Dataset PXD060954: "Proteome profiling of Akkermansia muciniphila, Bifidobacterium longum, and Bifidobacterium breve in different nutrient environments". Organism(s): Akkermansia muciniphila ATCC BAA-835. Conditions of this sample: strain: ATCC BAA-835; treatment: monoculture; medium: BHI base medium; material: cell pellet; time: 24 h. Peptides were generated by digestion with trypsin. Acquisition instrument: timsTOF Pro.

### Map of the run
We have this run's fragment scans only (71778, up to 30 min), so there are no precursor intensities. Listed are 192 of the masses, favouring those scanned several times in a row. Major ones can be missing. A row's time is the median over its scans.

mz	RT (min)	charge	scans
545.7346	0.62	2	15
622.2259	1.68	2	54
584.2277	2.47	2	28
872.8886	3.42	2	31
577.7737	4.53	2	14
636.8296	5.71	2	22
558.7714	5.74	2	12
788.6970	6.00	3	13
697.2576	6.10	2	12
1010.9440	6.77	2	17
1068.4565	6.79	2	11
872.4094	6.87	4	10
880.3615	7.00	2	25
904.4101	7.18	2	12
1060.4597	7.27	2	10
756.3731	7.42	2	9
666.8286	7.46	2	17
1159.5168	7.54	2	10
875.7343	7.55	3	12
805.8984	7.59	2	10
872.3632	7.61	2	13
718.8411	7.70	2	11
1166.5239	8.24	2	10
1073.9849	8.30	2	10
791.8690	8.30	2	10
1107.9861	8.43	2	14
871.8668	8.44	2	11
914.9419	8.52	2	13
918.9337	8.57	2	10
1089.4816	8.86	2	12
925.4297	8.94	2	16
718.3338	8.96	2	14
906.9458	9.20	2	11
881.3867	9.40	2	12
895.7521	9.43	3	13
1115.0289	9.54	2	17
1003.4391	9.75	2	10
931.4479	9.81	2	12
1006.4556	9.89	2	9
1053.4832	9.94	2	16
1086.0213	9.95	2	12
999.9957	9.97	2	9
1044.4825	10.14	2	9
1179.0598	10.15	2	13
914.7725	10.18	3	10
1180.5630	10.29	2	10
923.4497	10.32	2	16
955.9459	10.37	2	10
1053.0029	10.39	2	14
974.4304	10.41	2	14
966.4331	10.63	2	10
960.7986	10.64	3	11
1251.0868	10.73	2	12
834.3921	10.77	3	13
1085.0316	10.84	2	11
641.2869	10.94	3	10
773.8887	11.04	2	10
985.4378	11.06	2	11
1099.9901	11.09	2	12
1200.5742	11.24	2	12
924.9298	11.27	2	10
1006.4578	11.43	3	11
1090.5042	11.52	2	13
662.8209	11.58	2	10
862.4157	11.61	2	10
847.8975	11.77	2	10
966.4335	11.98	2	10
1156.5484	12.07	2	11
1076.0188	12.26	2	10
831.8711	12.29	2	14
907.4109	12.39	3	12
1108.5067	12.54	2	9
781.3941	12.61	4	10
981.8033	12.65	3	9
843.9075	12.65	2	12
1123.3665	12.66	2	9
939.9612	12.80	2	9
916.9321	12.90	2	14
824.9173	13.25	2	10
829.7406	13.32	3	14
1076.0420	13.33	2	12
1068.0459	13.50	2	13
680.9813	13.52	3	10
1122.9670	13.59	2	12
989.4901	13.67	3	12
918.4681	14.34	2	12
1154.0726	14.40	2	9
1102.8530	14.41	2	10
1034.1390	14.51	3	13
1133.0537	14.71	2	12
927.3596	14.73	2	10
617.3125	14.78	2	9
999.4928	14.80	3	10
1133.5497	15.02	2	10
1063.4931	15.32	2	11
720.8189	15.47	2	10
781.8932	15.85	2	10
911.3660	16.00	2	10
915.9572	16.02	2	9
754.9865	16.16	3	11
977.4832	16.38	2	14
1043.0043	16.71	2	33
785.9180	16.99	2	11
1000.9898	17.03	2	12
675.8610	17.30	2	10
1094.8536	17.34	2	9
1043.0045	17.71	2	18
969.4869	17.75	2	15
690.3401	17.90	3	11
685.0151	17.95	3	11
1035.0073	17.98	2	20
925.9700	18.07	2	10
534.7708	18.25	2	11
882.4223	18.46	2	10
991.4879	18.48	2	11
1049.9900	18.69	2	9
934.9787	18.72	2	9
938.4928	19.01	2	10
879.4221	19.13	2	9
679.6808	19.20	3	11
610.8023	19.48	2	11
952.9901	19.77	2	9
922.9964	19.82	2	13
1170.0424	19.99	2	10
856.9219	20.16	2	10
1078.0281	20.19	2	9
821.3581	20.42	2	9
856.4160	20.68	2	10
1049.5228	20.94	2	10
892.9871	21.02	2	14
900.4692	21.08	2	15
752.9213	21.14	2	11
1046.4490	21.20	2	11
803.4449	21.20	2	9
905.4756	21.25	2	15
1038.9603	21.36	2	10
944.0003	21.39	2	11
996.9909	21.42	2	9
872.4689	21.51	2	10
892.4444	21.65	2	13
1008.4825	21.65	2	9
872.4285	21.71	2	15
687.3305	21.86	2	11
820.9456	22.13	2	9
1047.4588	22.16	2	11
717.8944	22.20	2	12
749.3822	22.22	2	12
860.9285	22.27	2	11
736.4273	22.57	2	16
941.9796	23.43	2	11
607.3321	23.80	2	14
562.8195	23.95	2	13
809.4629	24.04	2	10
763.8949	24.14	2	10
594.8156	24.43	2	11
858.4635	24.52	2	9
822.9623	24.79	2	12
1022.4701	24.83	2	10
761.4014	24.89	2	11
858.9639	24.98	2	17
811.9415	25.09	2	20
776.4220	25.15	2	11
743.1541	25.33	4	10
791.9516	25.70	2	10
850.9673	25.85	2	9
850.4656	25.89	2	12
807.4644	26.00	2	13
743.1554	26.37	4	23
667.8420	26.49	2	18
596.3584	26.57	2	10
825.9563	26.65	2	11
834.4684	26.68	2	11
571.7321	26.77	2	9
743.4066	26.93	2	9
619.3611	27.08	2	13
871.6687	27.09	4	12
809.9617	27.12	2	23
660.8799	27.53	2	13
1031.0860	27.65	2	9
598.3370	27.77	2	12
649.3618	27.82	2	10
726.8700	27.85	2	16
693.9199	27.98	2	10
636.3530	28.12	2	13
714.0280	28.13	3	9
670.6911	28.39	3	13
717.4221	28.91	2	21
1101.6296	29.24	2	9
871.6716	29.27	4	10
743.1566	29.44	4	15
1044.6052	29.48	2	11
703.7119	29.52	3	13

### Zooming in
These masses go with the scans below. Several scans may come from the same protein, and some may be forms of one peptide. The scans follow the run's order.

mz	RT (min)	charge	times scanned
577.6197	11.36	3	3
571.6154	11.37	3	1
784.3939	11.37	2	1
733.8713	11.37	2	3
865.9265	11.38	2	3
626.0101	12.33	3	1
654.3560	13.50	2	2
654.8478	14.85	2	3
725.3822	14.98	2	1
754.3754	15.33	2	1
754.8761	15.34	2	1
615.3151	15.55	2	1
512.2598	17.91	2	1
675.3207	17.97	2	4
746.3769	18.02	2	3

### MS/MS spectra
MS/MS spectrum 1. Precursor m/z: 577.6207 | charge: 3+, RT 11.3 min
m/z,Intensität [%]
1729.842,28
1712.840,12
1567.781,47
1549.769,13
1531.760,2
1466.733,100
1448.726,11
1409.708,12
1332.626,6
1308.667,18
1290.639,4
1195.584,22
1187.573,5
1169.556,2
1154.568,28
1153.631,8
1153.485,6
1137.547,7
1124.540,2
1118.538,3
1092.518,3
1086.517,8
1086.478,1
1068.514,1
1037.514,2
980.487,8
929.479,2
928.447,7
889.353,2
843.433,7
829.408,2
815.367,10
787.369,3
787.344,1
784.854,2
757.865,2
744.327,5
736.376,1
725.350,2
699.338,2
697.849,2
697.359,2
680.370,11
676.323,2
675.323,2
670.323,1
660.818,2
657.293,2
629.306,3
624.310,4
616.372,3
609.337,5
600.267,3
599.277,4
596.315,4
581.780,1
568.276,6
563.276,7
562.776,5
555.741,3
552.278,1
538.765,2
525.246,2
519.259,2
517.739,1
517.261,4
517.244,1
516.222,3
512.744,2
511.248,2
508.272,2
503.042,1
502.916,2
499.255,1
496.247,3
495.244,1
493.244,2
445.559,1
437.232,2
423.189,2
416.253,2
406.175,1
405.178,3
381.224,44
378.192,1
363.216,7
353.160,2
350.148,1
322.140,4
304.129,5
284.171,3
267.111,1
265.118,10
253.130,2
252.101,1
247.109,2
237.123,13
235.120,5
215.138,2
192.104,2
Matched peaks: {"y2 +HK": 284.171, "y3 +P": 381.224, "y4 +D": 496.247, "y5 +I": 609.337, "y6 +A": 680.370, "y7 +Y": 843.433, "y8 +H": 980.487, "y9 +G": 1037.514, "y9++": 519.259, "y10 +S": 1124.540, "y10++": 562.776, "y11 +A": 1195.584, "y12 +I": 1308.667, "y13 +T": 1409.708, "y14 +G": 1466.733, "y15 +T": 1567.781, "b2 +YT": 265.118, "b3 +G": 322.140, "b4 +T": 423.189, "y3-H2O": 363.216, "y14-H2O": 1448.726, "y14-NH3++": 725.350, "y15-H2O": 1549.769, "b2-H2O": 247.109, "b3-H2O": 304.129, "b4-H2O": 405.178, "b7-H2O": 676.323, "b10-H2O++": 517.244, "b13-H2O": 1332.626, "a2": 237.123, "int(TI)": 215.138, "int(PH)": 235.120, "y10++ isotope": 563.276}
Peptide call: YTGTIASGHYAIDPHK [99%]
Source protein: starch synthase (Amuc_1869, B2UN72)

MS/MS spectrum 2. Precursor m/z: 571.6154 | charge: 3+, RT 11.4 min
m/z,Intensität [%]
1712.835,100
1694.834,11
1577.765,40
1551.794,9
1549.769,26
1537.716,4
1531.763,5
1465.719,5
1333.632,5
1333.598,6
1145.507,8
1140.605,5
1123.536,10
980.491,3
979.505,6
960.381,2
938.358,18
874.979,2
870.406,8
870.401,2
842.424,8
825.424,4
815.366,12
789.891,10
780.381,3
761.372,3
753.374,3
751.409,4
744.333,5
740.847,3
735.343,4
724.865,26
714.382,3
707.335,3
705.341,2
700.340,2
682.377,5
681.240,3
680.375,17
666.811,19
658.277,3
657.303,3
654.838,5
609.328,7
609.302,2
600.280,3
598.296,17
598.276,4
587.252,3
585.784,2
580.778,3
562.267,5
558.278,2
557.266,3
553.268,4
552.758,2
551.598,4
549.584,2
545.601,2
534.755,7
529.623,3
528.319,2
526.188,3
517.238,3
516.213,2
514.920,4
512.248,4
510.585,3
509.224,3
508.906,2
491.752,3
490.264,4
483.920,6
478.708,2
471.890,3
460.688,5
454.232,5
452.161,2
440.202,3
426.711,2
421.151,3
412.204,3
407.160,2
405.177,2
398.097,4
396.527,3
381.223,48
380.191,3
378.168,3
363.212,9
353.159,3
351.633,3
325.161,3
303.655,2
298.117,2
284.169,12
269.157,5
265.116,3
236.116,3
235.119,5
Compared with scan 1, this peptide measures about 18.02 Da lighter. Recurring here: that scan's b2, y2, y3, y5, y6 and y8. Moved by the same mass: that scan's b4 to 405.177, y15 to 1549.769.
Matched peaks: {"y2 +HK": 284.169, "y3 +P": 381.223, "y5 +ID": 609.328, "y6 +A": 680.375, "y8 +HY": 980.491, "y11++ +ASG": 598.296, "y12++ +I": 654.838, "y14++ +GT(-h2o)": 724.865, "y15 +T": 1549.769, "b2 +YT": 265.116, "b4 +GT(-h2o)": 405.177, "b9": 870.406, "b10++ +Y": 517.238, "b11++ +A": 552.758, "b12++ +I": 609.302, "b13++ +D": 666.811, "y3-H2O": 363.212, "y7-H2O": 825.424, "y15-H2O": 1531.763, "parent": 1712.835}
Peptide call: YTGT(-h2o)IASGHYAIDPHK [85%]
Source protein: starch synthase (Amuc_1869, B2UN72)

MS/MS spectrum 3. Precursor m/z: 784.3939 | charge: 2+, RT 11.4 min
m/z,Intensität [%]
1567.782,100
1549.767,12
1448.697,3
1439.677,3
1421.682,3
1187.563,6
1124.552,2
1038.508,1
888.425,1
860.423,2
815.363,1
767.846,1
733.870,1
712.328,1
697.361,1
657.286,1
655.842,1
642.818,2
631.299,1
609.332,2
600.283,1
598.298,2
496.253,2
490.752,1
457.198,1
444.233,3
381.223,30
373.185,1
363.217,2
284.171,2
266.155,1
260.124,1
Compared with scan 1, this peptide measures about 163.07 Da lighter. The peaks in common include scan 1's y2, y3, y4, y5 and y10. Shifted by that mass: that scan's b4 to 260.124 (b3 here).
Matched peaks: {"y2 +HK": 284.171, "y3 +P": 381.223, "y4 +D": 496.253, "y5 +I": 609.332, "y8++ +HYA": 490.752, "y10 +SG": 1124.552, "y11++ +A": 598.298, "y14++ +GTI": 733.870, "b3 +TGT": 260.124, "b9": 888.425, "b12 +AID": 1187.563, "b13++ +P": 642.818, "b14 +H": 1421.682, "y3-H2O": 363.217, "a9": 860.423, "parent": 1567.782}
Peptide call: TGTIASGHYAIDPHK [99%]
Source protein: starch synthase (Amuc_1869, B2UN72)

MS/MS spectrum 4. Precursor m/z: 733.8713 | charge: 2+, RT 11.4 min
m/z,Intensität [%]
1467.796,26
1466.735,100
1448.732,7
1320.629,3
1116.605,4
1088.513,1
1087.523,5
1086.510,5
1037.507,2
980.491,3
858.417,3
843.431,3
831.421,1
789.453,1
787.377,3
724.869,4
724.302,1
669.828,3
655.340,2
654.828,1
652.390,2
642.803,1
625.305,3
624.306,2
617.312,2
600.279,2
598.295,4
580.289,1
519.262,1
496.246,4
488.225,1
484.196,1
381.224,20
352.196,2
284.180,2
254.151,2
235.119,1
Relative to scan 3, the neutral mass is about 101.05 Da lighter. Shared peaks include scan 3's y3, y4 and y11++. Moved by the same mass: scan 3's b9 to 787.377 (b8 here), b12 to 1086.510 (b11 here), b14 to 1320.629 (b13 here).
Matched peaks: {"y3 +PHK": 381.224, "y4 +D": 496.246, "y7 +YAI": 843.431, "y8 +H": 980.491, "y9 +G": 1037.507, "y9++": 519.262, "y11++ +AS": 598.295, "y12++ +I": 654.828, "b7": 624.306, "b8 +Y": 787.377, "b9 +A": 858.417, "b11 +ID": 1086.510, "b13 +PH": 1320.629, "b3-H2O": 254.151, "parent-H2O++": 724.869, "parent": 1466.735}
Peptide call: GTIASGHYAIDPHK [99%]
Source protein: starch synthase (Amuc_1869, B2UN72)

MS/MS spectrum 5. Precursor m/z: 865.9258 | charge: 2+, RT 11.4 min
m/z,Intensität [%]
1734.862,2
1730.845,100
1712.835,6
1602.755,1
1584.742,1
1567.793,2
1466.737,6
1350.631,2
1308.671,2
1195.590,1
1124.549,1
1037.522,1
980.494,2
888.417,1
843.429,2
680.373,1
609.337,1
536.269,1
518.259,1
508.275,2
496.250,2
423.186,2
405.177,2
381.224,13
The same neutral mass as scan 1, in a different charge state and at about the same time. Recurring here: scan 1's y7, y8, y9, y10, y11, y12, y14 and y15.
Matched peaks: {"y3 +PHK": 381.224, "y4 +D": 496.250, "y5 +I": 609.337, "y6 +A": 680.373, "y7 +Y": 843.429, "y8 +H": 980.494, "y9 +G": 1037.522, "y10 +S": 1124.549, "y11 +A": 1195.590, "y12 +I": 1308.671, "y14 +GT": 1466.737, "y15 +T": 1567.793, "b4": 423.186, "b5 +I": 536.269, "b9": 888.417, "b13": 1350.631, "b15 +PH": 1584.742, "b4-H2O": 405.177, "b5-H2O": 518.259, "a5": 508.275, "parent": 1730.845}
Peptide call: YTGTIASGHYAIDPHK [99%]
Source protein: starch synthase (Amuc_1869, B2UN72)

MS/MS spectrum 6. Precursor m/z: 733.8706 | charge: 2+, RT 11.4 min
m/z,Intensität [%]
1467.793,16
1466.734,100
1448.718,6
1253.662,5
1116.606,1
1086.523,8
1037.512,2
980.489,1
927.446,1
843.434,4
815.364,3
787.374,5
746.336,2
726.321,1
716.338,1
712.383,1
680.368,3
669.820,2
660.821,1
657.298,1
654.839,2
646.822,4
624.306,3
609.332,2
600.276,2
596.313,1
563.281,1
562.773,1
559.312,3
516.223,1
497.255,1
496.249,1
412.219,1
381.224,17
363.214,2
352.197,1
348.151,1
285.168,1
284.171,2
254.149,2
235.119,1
The same precursor as scan 4 and at about the same time. Shared peaks include scan 4's b8, b11, y3, y4, y7, y8, y9 and y12++.
Matched peaks: {"y2 +HK": 284.171, "y3 +P": 381.224, "y4 +D": 496.249, "y5 +I": 609.332, "y6 +A": 680.368, "y7 +Y": 843.434, "y8 +H": 980.489, "y9 +G": 1037.512, "y10++ +S": 562.773, "y12++ +IA": 654.839, "b7": 624.306, "b8 +Y": 787.374, "b11 +AID": 1086.523, "b13++ +PH": 660.821, "y3-H2O": 363.214, "b3-H2O": 254.149, "b5-H2O": 412.219, "a7": 596.313, "parent": 1466.734}
Peptide call: GTIASGHYAIDPHK [99%]
Source protein: starch synthase (Amuc_1869, B2UN72)

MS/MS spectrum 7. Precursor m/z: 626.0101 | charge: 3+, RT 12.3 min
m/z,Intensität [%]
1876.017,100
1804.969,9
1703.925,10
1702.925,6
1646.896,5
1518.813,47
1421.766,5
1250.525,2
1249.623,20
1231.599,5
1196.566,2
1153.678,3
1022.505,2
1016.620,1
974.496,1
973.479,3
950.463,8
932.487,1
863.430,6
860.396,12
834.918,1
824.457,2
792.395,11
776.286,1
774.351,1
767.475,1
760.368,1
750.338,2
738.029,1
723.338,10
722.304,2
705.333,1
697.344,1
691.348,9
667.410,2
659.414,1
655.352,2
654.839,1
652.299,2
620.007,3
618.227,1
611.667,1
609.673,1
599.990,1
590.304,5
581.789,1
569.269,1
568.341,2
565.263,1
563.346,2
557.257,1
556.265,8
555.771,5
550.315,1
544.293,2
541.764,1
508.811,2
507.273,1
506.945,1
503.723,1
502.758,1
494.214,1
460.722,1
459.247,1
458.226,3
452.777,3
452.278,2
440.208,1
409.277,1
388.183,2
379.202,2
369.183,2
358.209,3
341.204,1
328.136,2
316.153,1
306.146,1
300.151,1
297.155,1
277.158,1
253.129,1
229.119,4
Matched peaks: {"y4": 565.263, "y5 +S": 652.299, "y6 +A": 723.338, "y7 +H": 860.396, "y8 +L": 973.479, "y9++ +H": 555.771, "y11++ +VV": 654.839, "y12 +L": 1421.766, "y13 +P": 1518.813, "y14 +K": 1646.896, "y15 +G": 1703.925, "y16 +T": 1804.969, "b4": 358.209, "b6 +PL": 568.341, "b7 +V": 667.410, "b10 +VHL": 1016.620, "b10++": 508.811, "b11 +H": 1153.678, "y6-H2O": 705.333, "parent-H2O+++": 620.007, "parent": 1876.017, "int(PLVV)": 409.277}
Peptide call: ATGKPLVVHLHASQFDR [99%]
Source protein: starch synthase (Amuc_1869, B2UN72)

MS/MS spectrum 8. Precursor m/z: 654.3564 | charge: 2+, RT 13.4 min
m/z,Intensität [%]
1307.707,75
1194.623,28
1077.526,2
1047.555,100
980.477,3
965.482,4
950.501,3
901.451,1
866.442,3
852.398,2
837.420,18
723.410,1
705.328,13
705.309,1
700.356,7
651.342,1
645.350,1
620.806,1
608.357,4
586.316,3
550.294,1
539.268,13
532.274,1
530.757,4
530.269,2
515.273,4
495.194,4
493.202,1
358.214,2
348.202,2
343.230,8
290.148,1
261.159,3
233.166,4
Matched peaks: {"y3 +PVK": 343.230, "y6 +GAD": 586.316, "y7 +N": 700.356, "y8 +H": 837.420, "y9 +I": 950.501, "y10 +P": 1047.555, "y11 +F": 1194.623, "b2 +IF": 261.159, "b3 +P": 358.214, "b5 +IH": 608.357, "b9": 965.482, "y10-H2O++": 515.273, "a2": 233.166, "parent-H2O++": 645.350, "parent": 1307.707, "int(PIH)": 348.202}
Peptide call: IFPIHNGADPVK [99%]
Source protein: starch synthase (Amuc_1869, B2UN72)

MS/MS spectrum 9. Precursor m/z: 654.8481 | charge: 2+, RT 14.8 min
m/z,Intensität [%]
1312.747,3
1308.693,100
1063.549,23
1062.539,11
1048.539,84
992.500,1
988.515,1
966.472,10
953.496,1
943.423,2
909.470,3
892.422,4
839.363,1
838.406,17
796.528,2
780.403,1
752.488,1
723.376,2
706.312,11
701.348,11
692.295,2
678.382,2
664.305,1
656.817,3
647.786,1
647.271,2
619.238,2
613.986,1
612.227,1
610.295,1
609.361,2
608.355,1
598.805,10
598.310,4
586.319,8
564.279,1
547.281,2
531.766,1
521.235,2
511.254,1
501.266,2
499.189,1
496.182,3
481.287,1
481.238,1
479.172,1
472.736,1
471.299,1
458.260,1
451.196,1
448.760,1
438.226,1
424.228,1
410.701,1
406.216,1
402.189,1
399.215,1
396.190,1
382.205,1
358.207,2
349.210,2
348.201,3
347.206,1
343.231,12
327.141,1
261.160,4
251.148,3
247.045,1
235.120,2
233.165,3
Relative to scan 8, this peptide measures about 0.98 Da heavier. The peaks in common include that scan's b2, b3, b5, y3 and y6. Shifted by that mass: scan 8's b9 to 966.472, y7 to 701.348, y8 to 838.406, y10 to 1048.539.
Matched peaks: {"y3 +PVK": 343.231, "y4 +D": 458.260, "y6 +GA": 586.319, "y7 +N(deam)": 701.348, "y8 +H": 838.406, "y10 +PI": 1048.539, "y11++ +F": 598.310, "b2 +IF": 261.160, "b3 +P": 358.207, "b4 +I": 471.299, "b5 +H": 608.355, "b6 +N(deam)": 723.376, "b7 +G": 780.403, "b9 +AD": 966.472, "y8-H2O++": 410.701, "a2": 233.165, "parent": 1308.693, "int(IH)": 251.148, "int(PIH)": 348.201}
Peptide call: IFPIHN(deam)GADPVK [99%]
Source protein: starch synthase (Amuc_1869, B2UN72)

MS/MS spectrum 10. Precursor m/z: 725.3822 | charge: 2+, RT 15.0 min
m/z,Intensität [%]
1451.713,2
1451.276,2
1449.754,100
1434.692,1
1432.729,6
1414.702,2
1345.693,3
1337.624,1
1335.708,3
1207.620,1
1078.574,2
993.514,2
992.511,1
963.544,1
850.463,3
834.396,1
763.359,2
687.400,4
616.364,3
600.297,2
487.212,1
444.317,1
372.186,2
Matched peaks: {"y4": 444.317, "y6 +GD": 616.364, "y7 +A": 687.400, "y8 +Y": 850.463, "y9 +L": 963.544, "y10 +D": 1078.574, "y11 +E": 1207.620, "y12 +K": 1335.708, "b3 +NKE": 372.186, "b4 +D": 487.212, "b5 +L": 600.297, "b6 +Y": 763.359, "b7 +A": 834.396, "parent": 1449.754}
Peptide call: NKEDLYAGDLALK [99%]
Source protein: starch synthase (Amuc_1869, B2UN72)

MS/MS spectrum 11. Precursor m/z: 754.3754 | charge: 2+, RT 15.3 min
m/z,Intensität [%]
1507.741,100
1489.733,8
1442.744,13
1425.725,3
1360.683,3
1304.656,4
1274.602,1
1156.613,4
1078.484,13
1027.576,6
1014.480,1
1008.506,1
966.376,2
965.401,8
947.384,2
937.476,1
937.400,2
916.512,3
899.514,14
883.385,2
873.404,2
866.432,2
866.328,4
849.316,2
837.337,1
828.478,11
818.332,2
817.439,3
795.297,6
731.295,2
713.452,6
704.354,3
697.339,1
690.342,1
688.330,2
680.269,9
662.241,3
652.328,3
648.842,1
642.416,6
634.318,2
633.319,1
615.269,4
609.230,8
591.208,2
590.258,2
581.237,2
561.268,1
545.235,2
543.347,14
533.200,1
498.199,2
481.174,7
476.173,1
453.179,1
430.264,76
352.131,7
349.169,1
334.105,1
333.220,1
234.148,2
Matched peaks: {"y2 +SK": 234.148, "y4 +PV": 430.264, "y5 +I": 543.347, "y6 +V": 642.416, "y7 +A": 713.452, "y8 +D": 828.478, "y9 +A": 899.514, "y10 +Q": 1027.576, "y11 +E": 1156.613, "y12++ +M(ox)": 652.328, "y13 +G": 1360.683, "b3 +FGM(ox)": 352.131, "b4 +E": 481.174, "b5 +Q": 609.230, "b6 +A": 680.269, "b7 +D": 795.297, "b8 +A": 866.328, "b9 +V": 965.401, "b10 +I": 1078.484, "b12 +PV": 1274.602, "b5-CH4SO": 545.235, "b7-CH4SO": 731.295, "b9-H2O": 947.384, "b10-CH4SO": 1014.480, "a4": 453.179, "a5": 581.237, "a9": 937.400, "parent": 1507.741, "int(GM(ox)E)": 334.105}
Peptide call: FGM(ox)EQADAVIPVSK [99%]
Source protein: starch synthase (Amuc_1869, B2UN72)
Likely co-fragmented peptide: LNM(ox)DVVLAGVQSDK [z=2] - y3 349.169, y6 633.319, b6 688.330, y7 704.354, y8 817.439, y9 916.512

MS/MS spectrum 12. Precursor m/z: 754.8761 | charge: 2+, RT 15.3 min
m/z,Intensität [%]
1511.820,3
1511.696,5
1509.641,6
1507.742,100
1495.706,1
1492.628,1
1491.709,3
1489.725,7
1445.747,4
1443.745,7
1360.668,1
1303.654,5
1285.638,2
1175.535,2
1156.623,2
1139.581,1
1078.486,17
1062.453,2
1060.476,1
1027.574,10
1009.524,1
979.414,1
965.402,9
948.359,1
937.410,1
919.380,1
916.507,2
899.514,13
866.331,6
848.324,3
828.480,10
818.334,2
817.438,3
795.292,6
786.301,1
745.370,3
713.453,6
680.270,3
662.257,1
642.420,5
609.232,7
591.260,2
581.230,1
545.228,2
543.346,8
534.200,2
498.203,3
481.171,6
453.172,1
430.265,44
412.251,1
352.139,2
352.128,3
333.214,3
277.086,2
Matched peaks: {"y3 +VSK": 333.214, "y4 +P": 430.265, "y5 +I": 543.346, "y6 +V": 642.420, "y7 +A": 713.453, "y8 +D": 828.480, "y9 +A": 899.514, "y10 +Q": 1027.574, "y11 +E": 1156.623, "y12 +M(ox)": 1303.654, "y13 +G": 1360.668, "b3 +FGM(ox)": 352.128, "b4 +E": 481.171, "b5 +Q": 609.232, "b6 +A": 680.270, "b7 +D": 795.292, "b8 +A": 866.331, "b9 +V": 965.402, "b10 +I": 1078.486, "b11 +P": 1175.535, "y4-H2O": 412.251, "y11-NH3": 1139.581, "y12-H2O": 1285.638, "b6-H2O": 662.257, "b8-H2O": 848.324, "b10-H2O": 1060.476, "a9": 937.410, "parent-H2O++": 745.370, "parent": 1507.742, "int(M(ox)E)": 277.086}
Peptide call: FGM(ox)EQADAVIPVSK as its M+1 isotope [99%]
Source protein: starch synthase (Amuc_1869, B2UN72)

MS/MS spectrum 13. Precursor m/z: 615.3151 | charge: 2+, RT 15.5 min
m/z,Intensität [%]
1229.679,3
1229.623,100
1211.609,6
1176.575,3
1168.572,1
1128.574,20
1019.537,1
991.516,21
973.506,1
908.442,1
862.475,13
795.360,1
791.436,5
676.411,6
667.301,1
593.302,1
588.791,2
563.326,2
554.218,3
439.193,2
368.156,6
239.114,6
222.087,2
Matched peaks: {"y4": 563.326, "y5 +L": 676.411, "y6 +D": 791.436, "y7 +A": 862.475, "y8 +E": 991.516, "y9 +H": 1128.574, "b2 +TH": 239.114, "b3 +E": 368.156, "b4 +A": 439.193, "b5 +D": 554.218, "b6 +L": 667.301, "b7 +Q": 795.360, "b8 +L": 908.442, "y8-H2O": 973.506, "parent": 1229.623}
Peptide call: THEADLQLFR [99%]
Source protein: starch synthase (Amuc_1869, B2UN72)

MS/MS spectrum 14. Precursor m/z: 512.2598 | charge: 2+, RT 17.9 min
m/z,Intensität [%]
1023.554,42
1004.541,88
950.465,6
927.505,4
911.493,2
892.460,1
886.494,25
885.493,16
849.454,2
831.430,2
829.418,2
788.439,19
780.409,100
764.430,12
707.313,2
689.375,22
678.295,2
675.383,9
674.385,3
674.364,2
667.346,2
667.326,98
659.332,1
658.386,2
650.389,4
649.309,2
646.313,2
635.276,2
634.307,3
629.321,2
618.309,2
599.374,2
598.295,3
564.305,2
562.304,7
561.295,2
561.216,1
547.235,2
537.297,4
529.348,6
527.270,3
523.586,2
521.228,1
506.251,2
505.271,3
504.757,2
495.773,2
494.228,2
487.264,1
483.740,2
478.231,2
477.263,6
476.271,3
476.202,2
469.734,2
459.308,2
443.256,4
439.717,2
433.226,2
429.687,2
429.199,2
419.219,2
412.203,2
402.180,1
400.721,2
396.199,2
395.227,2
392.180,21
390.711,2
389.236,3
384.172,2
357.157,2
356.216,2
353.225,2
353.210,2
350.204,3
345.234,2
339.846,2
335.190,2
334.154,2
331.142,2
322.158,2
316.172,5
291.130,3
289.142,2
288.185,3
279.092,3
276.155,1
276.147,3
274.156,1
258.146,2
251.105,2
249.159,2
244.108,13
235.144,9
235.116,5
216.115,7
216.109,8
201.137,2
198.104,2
Matched peaks: {"y2 +EK": 276.155, "y3 +I": 389.236, "y5 +YD": 667.326, "y6 +I": 780.409, "y6++": 390.711, "y7++ +W": 483.740, "b2 +GW": 244.108, "b5 +IYD": 635.276, "y2-H2O": 258.146, "y5-H2O": 649.309, "a2": 216.115, "int(IYD)": 392.180}
Peptide call: GWIYDIEK [70%]
Source protein: starch synthase (Amuc_1869, B2UN72), if the peptide is right

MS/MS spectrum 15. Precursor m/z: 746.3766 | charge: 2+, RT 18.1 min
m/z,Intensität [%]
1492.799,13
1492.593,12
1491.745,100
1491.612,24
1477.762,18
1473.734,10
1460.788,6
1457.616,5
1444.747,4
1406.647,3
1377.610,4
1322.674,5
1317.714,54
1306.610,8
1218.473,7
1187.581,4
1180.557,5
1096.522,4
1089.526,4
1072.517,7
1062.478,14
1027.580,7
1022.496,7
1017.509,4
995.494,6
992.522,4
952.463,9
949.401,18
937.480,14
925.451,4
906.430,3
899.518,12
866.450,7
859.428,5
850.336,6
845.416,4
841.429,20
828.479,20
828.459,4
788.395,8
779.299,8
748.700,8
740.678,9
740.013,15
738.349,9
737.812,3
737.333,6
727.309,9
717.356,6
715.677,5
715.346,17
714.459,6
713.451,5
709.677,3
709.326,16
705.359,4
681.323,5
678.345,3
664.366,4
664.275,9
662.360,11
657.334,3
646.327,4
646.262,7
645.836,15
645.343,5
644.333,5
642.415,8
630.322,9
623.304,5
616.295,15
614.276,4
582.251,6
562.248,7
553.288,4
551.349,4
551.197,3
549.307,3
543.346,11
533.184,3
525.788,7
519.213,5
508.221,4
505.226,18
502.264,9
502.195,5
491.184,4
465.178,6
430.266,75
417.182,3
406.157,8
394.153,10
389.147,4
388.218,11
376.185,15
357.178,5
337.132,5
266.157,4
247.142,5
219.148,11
Against scan 11, this peptide measures about 16.00 Da lighter. Shared peaks include that scan's y4, y5, y6, y7, y8, y9 and y10. Shifted by that mass: that scan's b4 to 465.178, b6 to 664.275, b7 to 779.299, b8 to 850.336, b9 to 949.401.
Matched peaks: {"y4": 430.266, "y5 +I": 543.346, "y6 +V": 642.415, "y7 +A": 713.451, "y8 +D": 828.479, "y9 +A": 899.518, "y10 +Q": 1027.580, "y12++ +ME": 644.333, "b4": 465.178, "b6 +QA": 664.275, "b7 +D": 779.299, "b8 +A": 850.336, "b9 +V": 949.401, "b10 +I": 1062.478, "b6-H2O": 646.262, "parent": 1491.745, "int(ADAV)": 357.178, "int(MEQ)": 389.147}
Peptide call: FGMEQADAVIPVSK [99%]
Source protein: starch synthase (Amuc_1869, B2UN72)

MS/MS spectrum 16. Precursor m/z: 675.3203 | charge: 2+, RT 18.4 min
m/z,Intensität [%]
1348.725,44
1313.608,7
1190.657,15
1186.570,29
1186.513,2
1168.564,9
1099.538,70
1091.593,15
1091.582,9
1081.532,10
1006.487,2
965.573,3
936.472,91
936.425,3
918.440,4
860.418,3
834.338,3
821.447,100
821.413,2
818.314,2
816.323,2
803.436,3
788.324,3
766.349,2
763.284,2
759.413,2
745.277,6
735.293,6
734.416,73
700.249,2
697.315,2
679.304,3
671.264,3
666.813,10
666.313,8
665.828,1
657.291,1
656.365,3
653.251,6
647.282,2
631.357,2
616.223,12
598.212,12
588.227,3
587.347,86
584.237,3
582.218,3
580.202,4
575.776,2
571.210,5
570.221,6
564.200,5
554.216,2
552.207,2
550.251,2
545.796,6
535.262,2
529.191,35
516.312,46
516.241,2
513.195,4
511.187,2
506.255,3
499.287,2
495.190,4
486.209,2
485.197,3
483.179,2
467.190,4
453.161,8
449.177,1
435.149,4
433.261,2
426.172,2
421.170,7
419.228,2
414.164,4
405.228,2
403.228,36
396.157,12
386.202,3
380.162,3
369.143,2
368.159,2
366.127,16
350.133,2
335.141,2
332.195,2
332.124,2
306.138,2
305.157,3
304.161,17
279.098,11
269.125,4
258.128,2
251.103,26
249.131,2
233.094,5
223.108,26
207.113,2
Matched peaks: {"y2 +ER": 304.161, "y3 +V": 403.228, "y4 +L": 516.312, "y5 +A": 587.347, "y6 +F": 734.416, "y7 +S": 821.447, "y8 +D": 936.472, "y9 +Y": 1099.538, "y10 +S": 1186.570, "b2 +YS": 251.103, "b3 +Y": 414.164, "b4 +D": 529.191, "b5 +S": 616.223, "b6 +F": 763.284, "y3-NH3": 386.202, "y4-NH3": 499.287, "y7-H2O": 803.436, "y9-H2O": 1081.532, "y10-H2O": 1168.564, "b2-H2O": 233.094, "b3-H2O": 396.157, "b5-H2O": 598.212, "b6-H2O": 745.277, "b7-H2O": 816.323, "a2": 223.108, "a5": 588.227, "a6": 735.293, "parent-H2O++": 666.313, "parent-NH3++": 666.813, "int(YD)": 279.098, "int(DSF-H2O)": 332.124, "int(FAL)": 332.195, "int(DSF)": 350.133, "int(SYD)": 366.127, "int(SFAL)": 419.228, "int(DSFA)": 421.170, "int(SYDS)": 453.161, "int(YDSF)": 513.195}
Peptide call: YSYDSFALVER [99%]
Source protein: starch synthase (Amuc_1869, B2UN72)

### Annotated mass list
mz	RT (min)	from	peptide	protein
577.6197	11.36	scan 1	YTGTIASGHYAIDPHK	starch synthase (B2UN72)
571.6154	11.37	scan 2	YTGT(-h2o)IASGHYAIDPHK	starch synthase (B2UN72)
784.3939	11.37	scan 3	TGTIASGHYAIDPHK	starch synthase (B2UN72)
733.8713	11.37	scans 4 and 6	GTIASGHYAIDPHK	starch synthase (B2UN72)
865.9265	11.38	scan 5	YTGTIASGHYAIDPHK	starch synthase (B2UN72)
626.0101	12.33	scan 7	ATGKPLVVHLHASQFDR	starch synthase (B2UN72)
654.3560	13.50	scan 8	IFPIHNGADPVK	starch synthase (B2UN72)
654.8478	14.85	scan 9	IFPIHN(deam)GADPVK	starch synthase (B2UN72)
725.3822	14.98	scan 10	NKEDLYAGDLALK	starch synthase (B2UN72)
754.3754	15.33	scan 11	FGM(ox)EQADAVIPVSK	starch synthase (B2UN72)
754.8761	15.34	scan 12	FGM(ox)EQADAVIPVSK as its M+1 isotope	starch synthase (B2UN72)
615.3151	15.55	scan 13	THEADLQLFR	starch synthase (B2UN72)
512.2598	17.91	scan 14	GWIYDIEK (uncertain)	starch synthase (B2UN72), if the peptide is right
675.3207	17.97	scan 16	YSYDSFALVER	starch synthase (B2UN72)
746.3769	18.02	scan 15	FGMEQADAVIPVSK	starch synthase (B2UN72)

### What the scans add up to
- Scans 1, 2, 3, 4, 5, 6, 7, 8, 9, 10, 11, 12, 13, 15 and 16: 9 peptides of starch synthase (Amuc_1869, B2UN72). These scans cover residues 74-84, 115-137, 174-190 and 205-246 of its 432 residues. Scan 14 may belong here too.